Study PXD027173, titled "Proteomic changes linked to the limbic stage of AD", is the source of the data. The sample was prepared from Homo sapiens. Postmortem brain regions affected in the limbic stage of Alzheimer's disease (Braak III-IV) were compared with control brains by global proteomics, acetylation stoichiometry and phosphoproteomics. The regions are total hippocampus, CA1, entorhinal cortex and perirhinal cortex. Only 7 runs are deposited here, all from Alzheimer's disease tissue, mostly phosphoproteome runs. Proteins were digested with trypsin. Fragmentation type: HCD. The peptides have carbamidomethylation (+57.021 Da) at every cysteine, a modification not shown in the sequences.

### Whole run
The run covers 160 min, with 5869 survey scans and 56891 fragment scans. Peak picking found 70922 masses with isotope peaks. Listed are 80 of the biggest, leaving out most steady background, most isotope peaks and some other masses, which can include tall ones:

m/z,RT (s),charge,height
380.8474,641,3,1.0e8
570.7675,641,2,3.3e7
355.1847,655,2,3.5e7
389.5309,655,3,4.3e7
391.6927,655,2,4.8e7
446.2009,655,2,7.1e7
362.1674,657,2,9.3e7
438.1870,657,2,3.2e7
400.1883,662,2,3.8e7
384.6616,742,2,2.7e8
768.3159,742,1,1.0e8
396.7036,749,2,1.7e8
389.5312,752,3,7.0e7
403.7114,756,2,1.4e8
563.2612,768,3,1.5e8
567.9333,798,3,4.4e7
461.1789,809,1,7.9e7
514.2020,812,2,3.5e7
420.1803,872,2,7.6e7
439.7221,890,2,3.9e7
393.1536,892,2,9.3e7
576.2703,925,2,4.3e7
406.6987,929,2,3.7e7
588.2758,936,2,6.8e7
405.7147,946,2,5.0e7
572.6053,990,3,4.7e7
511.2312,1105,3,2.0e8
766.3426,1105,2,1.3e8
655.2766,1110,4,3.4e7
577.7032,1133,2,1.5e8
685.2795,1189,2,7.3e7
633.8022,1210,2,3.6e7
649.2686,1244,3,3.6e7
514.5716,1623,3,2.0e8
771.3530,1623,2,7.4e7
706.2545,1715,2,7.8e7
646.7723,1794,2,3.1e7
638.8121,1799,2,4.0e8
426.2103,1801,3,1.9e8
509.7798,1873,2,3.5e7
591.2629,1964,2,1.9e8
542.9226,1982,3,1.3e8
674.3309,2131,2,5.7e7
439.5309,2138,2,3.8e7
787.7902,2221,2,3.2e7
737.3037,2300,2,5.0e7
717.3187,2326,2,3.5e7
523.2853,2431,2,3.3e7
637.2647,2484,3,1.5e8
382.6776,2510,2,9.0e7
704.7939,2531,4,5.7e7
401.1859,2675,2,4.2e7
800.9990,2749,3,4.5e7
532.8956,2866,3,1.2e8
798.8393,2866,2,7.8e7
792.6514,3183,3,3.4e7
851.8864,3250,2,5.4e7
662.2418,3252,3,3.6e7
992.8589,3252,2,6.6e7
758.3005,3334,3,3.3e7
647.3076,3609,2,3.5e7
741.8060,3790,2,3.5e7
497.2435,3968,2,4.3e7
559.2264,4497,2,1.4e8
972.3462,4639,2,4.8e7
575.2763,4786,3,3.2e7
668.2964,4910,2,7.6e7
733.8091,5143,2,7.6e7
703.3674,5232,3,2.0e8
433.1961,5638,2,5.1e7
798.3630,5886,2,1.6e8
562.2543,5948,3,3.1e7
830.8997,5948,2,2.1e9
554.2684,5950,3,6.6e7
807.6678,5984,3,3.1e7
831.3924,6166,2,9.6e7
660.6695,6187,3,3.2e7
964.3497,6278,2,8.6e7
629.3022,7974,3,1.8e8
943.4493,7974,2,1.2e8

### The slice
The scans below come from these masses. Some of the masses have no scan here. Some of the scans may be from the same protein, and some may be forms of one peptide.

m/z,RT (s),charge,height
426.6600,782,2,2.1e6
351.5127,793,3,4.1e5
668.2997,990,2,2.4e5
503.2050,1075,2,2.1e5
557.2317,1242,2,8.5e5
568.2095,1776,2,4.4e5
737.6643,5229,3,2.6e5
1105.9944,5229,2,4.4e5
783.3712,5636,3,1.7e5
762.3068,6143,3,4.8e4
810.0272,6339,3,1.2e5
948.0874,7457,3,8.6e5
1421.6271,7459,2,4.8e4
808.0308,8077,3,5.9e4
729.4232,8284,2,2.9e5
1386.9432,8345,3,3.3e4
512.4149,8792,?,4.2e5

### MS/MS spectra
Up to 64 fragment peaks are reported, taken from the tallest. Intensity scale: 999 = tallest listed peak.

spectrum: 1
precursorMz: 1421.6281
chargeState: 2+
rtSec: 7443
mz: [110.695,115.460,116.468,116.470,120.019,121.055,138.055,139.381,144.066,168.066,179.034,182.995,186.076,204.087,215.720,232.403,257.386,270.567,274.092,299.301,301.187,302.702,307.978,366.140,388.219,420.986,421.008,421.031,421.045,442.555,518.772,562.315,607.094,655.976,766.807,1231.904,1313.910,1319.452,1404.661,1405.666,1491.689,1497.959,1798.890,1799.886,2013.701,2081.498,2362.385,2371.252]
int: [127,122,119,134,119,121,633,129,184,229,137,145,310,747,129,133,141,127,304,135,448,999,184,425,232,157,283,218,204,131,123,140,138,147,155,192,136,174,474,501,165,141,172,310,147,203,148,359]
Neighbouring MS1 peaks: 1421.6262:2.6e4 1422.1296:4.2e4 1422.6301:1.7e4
Annotated peaks: y14 isotope (1405.666), y14 (1404.661), y3 (301.187), y18 isotope (1799.886), y4 (388.219), y18 (1798.890), y15 (1491.689)
Peptide matches: {"AYSYFASSS(ph)PPLSPSSPSESPTFSPGK": "less likely", "AYSY(ph)FASSSPPLSPSSPSESPTFSPGK": "less likely", "AY(ph)SYFASSSPPLSPSSPSESPTFSPGK": "less likely", "AYSYFASS(ph)SPPLSPSSPSESPTFSPGK": "less likely"}
Same sequence; the site is what is uncertain.
Protein: Protein bassoon (BSN, Q9UPA5), if the peptide is right

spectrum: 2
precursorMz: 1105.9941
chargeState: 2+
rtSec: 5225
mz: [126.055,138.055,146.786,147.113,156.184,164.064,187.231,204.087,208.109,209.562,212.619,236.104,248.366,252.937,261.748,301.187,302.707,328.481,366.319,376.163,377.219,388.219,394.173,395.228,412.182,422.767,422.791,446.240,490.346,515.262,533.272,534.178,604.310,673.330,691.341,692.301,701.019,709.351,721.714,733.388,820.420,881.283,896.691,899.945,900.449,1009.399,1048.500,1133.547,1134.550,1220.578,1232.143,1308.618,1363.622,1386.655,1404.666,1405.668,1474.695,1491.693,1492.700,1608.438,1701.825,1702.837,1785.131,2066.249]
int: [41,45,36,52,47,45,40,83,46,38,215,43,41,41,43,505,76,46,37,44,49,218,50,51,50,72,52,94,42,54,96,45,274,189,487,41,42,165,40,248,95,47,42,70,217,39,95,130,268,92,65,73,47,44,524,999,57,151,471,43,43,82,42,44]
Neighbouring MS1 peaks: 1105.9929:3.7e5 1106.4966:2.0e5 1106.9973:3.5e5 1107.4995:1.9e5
Annotated peaks: y14 (1404.666), y3 (301.187), y7 (733.388), y4 (388.219), b8-H3PO4 (709.351), y15 (1491.693), y11 (1133.547), y8 (820.420), y12 (1220.578), y17 isotope (1702.837), y18^2 (899.945), y1 (147.113), int(PPLS) (395.228), b5-H3PO4 (412.182), y14-H2O (1386.655), y17 (1701.825)
Peptide matches: {"ASSS(ph)PPLSPSSPSESPTFSPGK": "more likely than not", "ASS(ph)SPPLSPSSPSESPTFSPGK": "less likely", "AS(ph)SSPPLSPSSPSESPTFSPGK": "less likely"}
Same sequence; the site is what is uncertain.
Protein: Protein bassoon (BSN, Q9UPA5)

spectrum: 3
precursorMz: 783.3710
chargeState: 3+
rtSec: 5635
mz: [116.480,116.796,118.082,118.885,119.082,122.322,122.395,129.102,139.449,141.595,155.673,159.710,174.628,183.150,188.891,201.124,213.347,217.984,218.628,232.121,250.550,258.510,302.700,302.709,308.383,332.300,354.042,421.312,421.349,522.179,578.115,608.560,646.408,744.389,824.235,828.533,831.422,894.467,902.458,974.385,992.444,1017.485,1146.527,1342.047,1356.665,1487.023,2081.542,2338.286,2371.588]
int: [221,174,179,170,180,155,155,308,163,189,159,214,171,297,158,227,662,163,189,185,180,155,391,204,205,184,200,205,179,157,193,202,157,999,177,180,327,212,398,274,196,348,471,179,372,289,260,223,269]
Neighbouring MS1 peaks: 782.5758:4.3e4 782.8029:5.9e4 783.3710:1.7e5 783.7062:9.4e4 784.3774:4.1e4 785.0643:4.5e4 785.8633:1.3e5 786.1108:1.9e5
Annotated peaks: y6 (744.389), y10 (1146.527), y8 (902.458), y12 (1356.665), y9 (1017.485), y7 (831.422), b9-H3PO4 (894.467), b9 (992.444)
Peptide matches: {"SKT(ph)PPSNLSPIEDASPTEELR": "less likely", "S(ph)KTPPSNLSPIEDASPTEELR": "less likely", "SKTPPS(ph)NLSPIEDASPTEELR": "less likely", "SKTPPSNLS(ph)PIEDASPTEELR": "less likely"}
Same sequence; the site is what is uncertain.
Protein: Protein bassoon (BSN, Q9UPA5)

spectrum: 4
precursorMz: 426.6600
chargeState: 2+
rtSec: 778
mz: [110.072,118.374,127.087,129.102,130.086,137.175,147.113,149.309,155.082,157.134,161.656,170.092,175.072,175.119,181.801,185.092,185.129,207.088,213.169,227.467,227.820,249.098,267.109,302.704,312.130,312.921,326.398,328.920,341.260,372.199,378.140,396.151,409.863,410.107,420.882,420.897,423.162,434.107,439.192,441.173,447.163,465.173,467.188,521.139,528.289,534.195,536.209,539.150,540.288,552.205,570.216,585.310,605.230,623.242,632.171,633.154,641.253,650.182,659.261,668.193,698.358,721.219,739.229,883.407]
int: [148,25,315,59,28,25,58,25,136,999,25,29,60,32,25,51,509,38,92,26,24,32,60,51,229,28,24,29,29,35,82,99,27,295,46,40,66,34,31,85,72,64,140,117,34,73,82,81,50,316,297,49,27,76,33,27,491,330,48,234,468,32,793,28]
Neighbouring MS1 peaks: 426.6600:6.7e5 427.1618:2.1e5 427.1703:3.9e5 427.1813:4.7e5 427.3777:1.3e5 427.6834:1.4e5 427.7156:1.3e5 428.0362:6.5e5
Annotated peaks: a2 (157.134), y6 (739.229), b2 (185.129), y6-H3PO4 (641.253), y5-H2O (650.182), y5-H3PO4 (570.216), y3 (410.107), y5 (668.193), y3-H3PO4 (312.130), imm(H) (110.072), int(AEEH) (467.188), y4-H2O (521.139), int(EEH) (396.151), y4-H3PO4 (441.173), int(EEH-H2O) (378.140), y4 (539.150), int(EH) (267.109), y2-H3PO4 (175.072), int(EH-H2O) (249.098), y6-H2O (721.219)
Peptide matches: {"LAEEHSS(ph)": "about even", "LAEEHS(ph)S": "about even"}
Same sequence; the site is what is uncertain.
Protein: ATP synthase F(1) complex subunit beta, mitochondrial (ATP5F1B, P06576)

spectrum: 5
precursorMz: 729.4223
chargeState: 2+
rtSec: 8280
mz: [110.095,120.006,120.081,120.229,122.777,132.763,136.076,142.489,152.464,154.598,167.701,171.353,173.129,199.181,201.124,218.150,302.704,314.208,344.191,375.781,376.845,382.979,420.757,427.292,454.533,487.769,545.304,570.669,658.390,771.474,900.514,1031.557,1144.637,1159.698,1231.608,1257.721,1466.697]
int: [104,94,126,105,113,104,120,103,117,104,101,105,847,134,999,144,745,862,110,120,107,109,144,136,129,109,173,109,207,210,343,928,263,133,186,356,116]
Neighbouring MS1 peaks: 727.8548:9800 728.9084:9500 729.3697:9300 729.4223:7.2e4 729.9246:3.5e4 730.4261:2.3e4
Annotated peaks: b2 (201.124), y9 (1031.557), b3 (314.208), a2 (173.129), y11 (1257.721), y8 (900.514), y10 (1144.637), y7 (771.474), y6 (658.390), y5 (545.304), y2 (218.150), b4 (427.292)
Peptide matches: {"TVLIMELINNVAK": "almost certain"}
Protein: ATP synthase F(1) complex subunit beta, mitochondrial (ATP5F1B, P06576)

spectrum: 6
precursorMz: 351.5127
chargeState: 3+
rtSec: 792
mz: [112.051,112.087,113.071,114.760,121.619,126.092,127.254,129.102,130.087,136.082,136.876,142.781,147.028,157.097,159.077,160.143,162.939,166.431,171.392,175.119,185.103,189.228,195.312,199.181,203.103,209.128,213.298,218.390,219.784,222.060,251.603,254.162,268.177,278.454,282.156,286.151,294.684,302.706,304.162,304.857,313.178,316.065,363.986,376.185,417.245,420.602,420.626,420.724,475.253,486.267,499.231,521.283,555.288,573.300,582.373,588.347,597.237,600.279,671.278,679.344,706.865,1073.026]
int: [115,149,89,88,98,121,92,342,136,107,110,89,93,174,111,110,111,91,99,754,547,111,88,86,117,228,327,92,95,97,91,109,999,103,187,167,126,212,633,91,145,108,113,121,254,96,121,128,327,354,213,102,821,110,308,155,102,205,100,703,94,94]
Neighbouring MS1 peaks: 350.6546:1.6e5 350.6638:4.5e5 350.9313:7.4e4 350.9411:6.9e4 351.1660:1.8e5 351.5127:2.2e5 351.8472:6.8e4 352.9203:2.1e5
Annotated peaks: b2-NH3 (268.177), y1 (175.119), y2 (304.162), y4-H3PO4 (486.267), y3 (417.245), y3^2 (209.128), y2-H2O (286.151), imm(R-NH3) (112.087), y5-H3PO4 (573.300), y5 (671.278)
Peptide matches: {"KRPSS(ph)LER": "highly likely", "KRPS(ph)SLER": "less likely"}
Same sequence; the site is what is uncertain.
Protein: Filaggrin (FLG, P20930), a common contaminant

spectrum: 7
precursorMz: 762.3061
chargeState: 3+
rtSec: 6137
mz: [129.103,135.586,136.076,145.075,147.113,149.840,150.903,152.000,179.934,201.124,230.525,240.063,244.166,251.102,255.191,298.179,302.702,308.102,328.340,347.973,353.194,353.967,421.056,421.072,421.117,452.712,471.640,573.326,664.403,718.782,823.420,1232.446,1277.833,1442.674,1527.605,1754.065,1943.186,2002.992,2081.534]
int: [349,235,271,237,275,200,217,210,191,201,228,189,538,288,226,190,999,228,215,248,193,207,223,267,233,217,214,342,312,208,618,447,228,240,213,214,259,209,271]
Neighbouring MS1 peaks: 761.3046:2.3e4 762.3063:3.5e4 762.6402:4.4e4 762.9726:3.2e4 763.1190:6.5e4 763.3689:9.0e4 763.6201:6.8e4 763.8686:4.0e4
Annotated peaks: -
Peptide matches: unidentified

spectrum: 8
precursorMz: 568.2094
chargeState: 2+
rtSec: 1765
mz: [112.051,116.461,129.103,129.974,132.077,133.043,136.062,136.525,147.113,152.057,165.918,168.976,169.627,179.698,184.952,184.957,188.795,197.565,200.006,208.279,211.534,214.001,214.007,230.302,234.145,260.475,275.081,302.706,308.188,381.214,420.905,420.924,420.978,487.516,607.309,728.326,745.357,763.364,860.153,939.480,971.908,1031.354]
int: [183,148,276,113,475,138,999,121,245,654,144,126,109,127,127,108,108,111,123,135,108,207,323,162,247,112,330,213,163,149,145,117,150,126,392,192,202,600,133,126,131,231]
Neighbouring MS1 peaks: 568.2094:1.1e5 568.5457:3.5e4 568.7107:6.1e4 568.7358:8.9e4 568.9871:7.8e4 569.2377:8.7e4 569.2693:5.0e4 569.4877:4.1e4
Annotated peaks: y7-H3PO4 (763.364), y5 (607.309), b2 (275.081), y1-H2O (129.103), y2 (234.145), y1 (147.113), y3 (381.214), imm(C(cam)) (133.043)
Peptide matches: {"NCSS(ph)PEFSK": "more likely than not", "NCS(ph)SPEFSK": "less likely"}
Same sequence; the site is what is uncertain.
Protein: Copine-1 (CPNE1, Q99829)

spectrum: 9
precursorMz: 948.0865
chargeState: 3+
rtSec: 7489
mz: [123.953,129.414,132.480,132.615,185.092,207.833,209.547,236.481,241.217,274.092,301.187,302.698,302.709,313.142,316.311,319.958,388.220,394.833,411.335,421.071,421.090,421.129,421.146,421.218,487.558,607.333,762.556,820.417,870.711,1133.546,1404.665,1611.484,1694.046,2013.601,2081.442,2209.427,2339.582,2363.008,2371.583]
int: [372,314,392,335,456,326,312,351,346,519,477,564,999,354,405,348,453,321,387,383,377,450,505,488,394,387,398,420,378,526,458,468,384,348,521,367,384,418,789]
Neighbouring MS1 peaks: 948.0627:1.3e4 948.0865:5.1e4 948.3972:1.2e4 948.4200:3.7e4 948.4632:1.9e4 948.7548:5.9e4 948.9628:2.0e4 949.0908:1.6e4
Annotated peaks: y11 (1133.546), y3 (301.187), y14 (1404.665), y4 (388.220), y8 (820.417)
Peptide matches: {"AYSYFASSSPPLS(ph)PSSPSESPTFSPGK": "less likely", "AYSYFASSS(ph)PPLSPSSPSESPTFSPGK": "less likely", "AYSY(ph)FASSSPPLSPSSPSESPTFSPGK": "less likely", "AY(ph)SYFASSSPPLSPSSPSESPTFSPGK": "less likely"}
Same sequence; the site is what is uncertain.
Protein: Protein bassoon (BSN, Q9UPA5), if the peptide is right

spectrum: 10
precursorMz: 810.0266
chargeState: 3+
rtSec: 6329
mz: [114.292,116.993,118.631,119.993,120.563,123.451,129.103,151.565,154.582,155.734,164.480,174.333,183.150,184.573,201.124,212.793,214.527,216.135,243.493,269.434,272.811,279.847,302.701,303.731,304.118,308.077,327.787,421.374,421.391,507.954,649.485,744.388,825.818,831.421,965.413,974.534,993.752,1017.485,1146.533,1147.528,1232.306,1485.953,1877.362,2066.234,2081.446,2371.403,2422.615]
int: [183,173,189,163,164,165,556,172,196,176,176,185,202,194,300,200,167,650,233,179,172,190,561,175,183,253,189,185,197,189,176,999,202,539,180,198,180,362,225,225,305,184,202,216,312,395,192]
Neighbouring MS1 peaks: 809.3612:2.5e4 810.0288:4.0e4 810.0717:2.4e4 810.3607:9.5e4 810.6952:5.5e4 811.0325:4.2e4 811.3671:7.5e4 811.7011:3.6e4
Annotated peaks: y6 (744.388), b2 (216.135), y7 (831.421), y9 (1017.485), y10 isotope (1147.528), y10 (1146.533)
Peptide matches: {"SKT(ph)PPSNLS(ph)PIEDASPTEELR": "about even", "SKTPPS(ph)NLS(ph)PIEDASPTEELR": "less likely"}
Same sequence; the site is what is uncertain.
Protein: Protein bassoon (BSN, Q9UPA5), if the peptide is right

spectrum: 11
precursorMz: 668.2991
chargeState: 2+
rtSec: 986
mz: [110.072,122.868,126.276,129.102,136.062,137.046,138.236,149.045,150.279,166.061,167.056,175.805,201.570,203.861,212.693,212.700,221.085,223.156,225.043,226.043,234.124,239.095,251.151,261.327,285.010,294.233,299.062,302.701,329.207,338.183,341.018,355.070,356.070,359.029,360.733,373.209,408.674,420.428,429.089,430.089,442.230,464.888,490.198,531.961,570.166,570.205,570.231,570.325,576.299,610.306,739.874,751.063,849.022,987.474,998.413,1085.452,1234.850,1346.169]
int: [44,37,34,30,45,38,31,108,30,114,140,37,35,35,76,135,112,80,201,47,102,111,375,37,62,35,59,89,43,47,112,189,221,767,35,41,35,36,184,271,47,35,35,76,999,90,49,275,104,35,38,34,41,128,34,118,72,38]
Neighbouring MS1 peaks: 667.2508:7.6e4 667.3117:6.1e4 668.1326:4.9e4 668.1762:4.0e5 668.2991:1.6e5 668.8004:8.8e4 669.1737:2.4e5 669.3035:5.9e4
Annotated peaks: b2 (251.151), y11-H3PO4 (987.474), y11 (1085.452), y6 (576.299), a2 (223.156), b3 (338.183), imm(H) (110.072), y10 (998.413), y1-H2O (129.102)
Peptide matches: {"LHSS(ph)PASPSSASK": "about even", "LHSSPAS(ph)PSSASK": "less likely"}
Same sequence; the site is what is uncertain.
Protein: Protein bassoon (BSN, Q9UPA5)

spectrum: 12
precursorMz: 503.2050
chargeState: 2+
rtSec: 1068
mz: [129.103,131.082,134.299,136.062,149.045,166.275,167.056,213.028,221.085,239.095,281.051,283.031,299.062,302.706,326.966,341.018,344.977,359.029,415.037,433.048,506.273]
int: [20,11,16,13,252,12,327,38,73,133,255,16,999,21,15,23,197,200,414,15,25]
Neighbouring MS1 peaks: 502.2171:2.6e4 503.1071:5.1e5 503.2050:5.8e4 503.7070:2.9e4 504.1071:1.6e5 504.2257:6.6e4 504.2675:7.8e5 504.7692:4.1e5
Annotated peaks: y4 (506.273), a2 (131.082)
Peptide matches: {"ASSSS(ph)PYAR": "less likely", "ASSS(ph)SPYAR": "less likely", "ASS(ph)SSPYAR": "less likely", "AS(ph)SSSPYAR": "less likely"}
Same sequence; the site is what is uncertain.
Protein: Voltage-dependent calcium channel gamma-4 subunit (CACNG4, Q9UBN1), if the peptide is right

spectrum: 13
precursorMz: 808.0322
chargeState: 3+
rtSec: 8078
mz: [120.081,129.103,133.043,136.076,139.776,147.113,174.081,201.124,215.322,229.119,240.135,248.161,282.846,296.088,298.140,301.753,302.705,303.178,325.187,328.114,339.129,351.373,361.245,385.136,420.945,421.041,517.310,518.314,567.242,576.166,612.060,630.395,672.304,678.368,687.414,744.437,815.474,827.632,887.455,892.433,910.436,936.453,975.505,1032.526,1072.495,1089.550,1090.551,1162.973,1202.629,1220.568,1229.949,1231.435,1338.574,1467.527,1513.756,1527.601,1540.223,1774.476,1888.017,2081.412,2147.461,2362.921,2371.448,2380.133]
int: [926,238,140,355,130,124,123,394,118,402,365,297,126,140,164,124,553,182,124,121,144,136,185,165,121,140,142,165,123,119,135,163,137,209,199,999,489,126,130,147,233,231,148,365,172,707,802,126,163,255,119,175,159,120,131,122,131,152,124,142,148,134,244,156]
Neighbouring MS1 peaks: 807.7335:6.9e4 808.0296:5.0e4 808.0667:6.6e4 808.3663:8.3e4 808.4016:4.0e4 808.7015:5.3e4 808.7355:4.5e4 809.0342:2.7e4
Annotated peaks: imm(F) (120.081), b2 (229.119), a2 (201.124), y2 (248.161), y1-H2O (129.103), y8 (936.453), y6 (678.368), y3 (361.245), b3-H2O (298.140), b8-H2O (887.455), y1 (147.113)
Peptide matches: {"VESVFETLVEDS(ph)AEEESTLTK": "about even", "VES(ph)VFETLVEDSAEEESTLTK": "less likely", "VESVFET(ph)LVEDSAEEESTLTK": "less likely"}
Same sequence; the site is what is uncertain.
Protein: Hypoxia up-regulated protein 1 (HYOU1, Q9Y4L1)
Probable second peptide in the scan: EKPDDPLNYFLGGCAGGLTLGAR, 3+, precursor 807.73. Ions: y3 (303.178), y5 (517.310), y6 (630.395), y7 (687.414), y8 (744.437), y9 (815.474), y10 (975.505), y11 (1032.526), b9 (1072.495), y12 (1089.550), y13 (1202.629)

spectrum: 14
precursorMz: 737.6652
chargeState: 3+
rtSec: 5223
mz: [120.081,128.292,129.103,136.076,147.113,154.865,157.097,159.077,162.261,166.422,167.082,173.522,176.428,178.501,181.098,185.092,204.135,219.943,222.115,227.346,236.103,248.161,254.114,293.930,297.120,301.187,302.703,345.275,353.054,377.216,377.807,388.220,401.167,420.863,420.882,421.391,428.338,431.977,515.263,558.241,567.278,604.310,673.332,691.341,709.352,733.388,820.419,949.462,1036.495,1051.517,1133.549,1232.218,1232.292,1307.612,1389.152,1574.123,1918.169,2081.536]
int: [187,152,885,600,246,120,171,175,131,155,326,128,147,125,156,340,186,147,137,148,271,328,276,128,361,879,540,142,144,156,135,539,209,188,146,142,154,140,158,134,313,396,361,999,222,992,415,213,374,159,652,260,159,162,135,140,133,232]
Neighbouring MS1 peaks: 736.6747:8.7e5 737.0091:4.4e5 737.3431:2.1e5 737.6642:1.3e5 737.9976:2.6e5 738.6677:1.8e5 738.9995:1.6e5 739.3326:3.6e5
Annotated peaks: y7 (733.388), y1-H2O (129.103), y3 (301.187), y11 (1133.549), y4 (388.220), y8 (820.419), y10 (1036.495), y11^2 (567.278), y1 (147.113), b8-H3PO4 (709.352), y9 (949.462), int(SPSE) (401.167), imm(F) (120.081), y2 (204.135), b2 (159.077), y13 (1307.612)
Peptide matches: {"ASSS(ph)PPLSPSSPSESPTFSPGK": "about even", "ASSSPPLS(ph)PSSPSESPTFSPGK": "less likely", "ASS(ph)SPPLSPSSPSESPTFSPGK": "less likely"}
Same sequence; the site is what is uncertain.
Protein: Protein bassoon (BSN, Q9UPA5)

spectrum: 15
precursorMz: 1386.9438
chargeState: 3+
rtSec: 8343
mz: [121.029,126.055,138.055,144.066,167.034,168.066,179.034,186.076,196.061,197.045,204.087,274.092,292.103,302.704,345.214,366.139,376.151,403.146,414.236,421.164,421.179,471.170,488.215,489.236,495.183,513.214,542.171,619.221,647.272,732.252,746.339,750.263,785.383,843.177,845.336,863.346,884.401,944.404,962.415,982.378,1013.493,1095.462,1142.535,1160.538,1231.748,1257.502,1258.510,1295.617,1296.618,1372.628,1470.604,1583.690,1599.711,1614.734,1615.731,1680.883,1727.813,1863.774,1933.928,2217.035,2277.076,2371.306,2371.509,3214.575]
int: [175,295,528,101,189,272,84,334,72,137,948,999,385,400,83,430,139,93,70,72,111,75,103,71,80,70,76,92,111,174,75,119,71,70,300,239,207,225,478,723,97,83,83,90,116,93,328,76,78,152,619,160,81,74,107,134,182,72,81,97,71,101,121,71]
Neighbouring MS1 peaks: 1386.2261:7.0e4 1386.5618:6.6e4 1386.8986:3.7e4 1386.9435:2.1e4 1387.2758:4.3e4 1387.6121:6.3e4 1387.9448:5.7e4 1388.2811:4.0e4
Annotated peaks: y8 (982.378), y12 (1470.604), b9 (962.415), b8-H2O (845.336), b8 (863.346), b9-H2O (944.404), y8-H3PO4 (884.401), b7-H2O (732.252), y13 (1583.690), y12-H3PO4 (1372.628), int(PDY) (376.151), b7 (750.263), int(PFQD) (488.215), int(ESGE) (403.146), b6 (619.221), y3 (345.214), y9 (1095.462), y4-NH3 (495.183), int(PEDE) (471.170), int(LPDY) (489.236), y4-H3PO4 (414.236)
Peptide matches: {"SESGEEMLVPFQDTPVEVEQNTELPDYLPEDES(ph)PTK": "highly likely"}
Protein: Armadillo repeat-containing protein 1 (ARMC1, Q9NVT9)

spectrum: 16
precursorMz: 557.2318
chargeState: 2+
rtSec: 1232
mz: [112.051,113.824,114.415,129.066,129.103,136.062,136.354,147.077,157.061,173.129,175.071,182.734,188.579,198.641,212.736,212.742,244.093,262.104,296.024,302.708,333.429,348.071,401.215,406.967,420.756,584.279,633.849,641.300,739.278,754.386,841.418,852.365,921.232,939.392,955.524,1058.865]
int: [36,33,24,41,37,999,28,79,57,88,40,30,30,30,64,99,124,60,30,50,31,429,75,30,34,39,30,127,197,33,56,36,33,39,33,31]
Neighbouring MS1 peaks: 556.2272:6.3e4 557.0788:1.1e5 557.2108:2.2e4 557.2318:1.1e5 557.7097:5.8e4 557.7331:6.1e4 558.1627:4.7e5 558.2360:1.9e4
Annotated peaks: y6 (739.278), y6-H3PO4 (641.300), b3-H2O (244.093), a2 (147.077), y3 (401.215), b3 (262.104), b2-H2O (157.061), y8-H3PO4 (841.418), b2 (175.071), y5-H3PO4 (584.279), y8 (939.392), y7 (852.365), y7-H3PO4 (754.386)
Peptide matches: {"SSSLGNS(ph)PER": "almost certain"}
Protein: Alpha-tubulin N-acetyltransferase 1 (ATAT1, Q5SQI0)

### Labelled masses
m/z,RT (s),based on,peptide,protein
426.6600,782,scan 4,LAEEHSS(ph) (site uncertain),ATP5F1B
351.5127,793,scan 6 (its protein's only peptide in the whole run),KRPSS(ph)LER (site uncertain),"FLG, a contaminant (rests on one peptide)"
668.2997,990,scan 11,LHSS(ph)PASPSSASK (site uncertain),BSN
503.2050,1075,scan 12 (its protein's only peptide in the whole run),ASSSS(ph)PYAR (only a guess),"CACNG4, if the peptide is right (rests on one peptide)"
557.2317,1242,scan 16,SSSLGNS(ph)PER,ATAT1
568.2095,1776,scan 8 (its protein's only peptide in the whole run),NCSS(ph)PEFSK (site uncertain),CPNE1 (rests on one peptide)
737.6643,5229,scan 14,ASSS(ph)PPLSPSSPSESPTFSPGK (site uncertain),BSN
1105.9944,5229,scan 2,ASSS(ph)PPLSPSSPSESPTFSPGK (site uncertain),BSN
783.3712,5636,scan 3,SKT(ph)PPSNLSPIEDASPTEELR (site uncertain),BSN
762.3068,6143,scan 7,unassigned,-
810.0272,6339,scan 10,SKT(ph)PPSNLS(ph)PIEDASPTEELR (uncertain),"BSN, if the peptide is right"
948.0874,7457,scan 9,AYSYFASSSPPLS(ph)PSSPSESPTFSPGK (only a guess),"BSN, if the peptide is right"
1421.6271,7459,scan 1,AYSYFASSS(ph)PPLSPSSPSESPTFSPGK (only a guess),"BSN, if the peptide is right"
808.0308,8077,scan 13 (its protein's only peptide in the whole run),VESVFETLVEDS(ph)AEEESTLTK (site uncertain),HYOU1 (rests on one peptide)
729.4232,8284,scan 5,TVLIMELINNVAK,ATP5F1B
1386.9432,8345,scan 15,SESGEEMLVPFQDTPVEVEQNTELPDYLPEDES(ph)PTK,ARMC1
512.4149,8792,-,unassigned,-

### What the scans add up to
- Scans 2, 3, 11 and 14: 3 peptides of Protein bassoon (BSN, Q9UPA5). These scans cover residues 1090-1110, 1356-1368 and 1474-1495 of its 3926 residues. Scans 1, 9 and 10 may belong here too.
- Scans 4 and 5: 2 peptides of ATP synthase F(1) complex subunit beta, mitochondrial (ATP5F1B, P06576). These scans cover residues 213-225 and 523-529 of its 529 residues.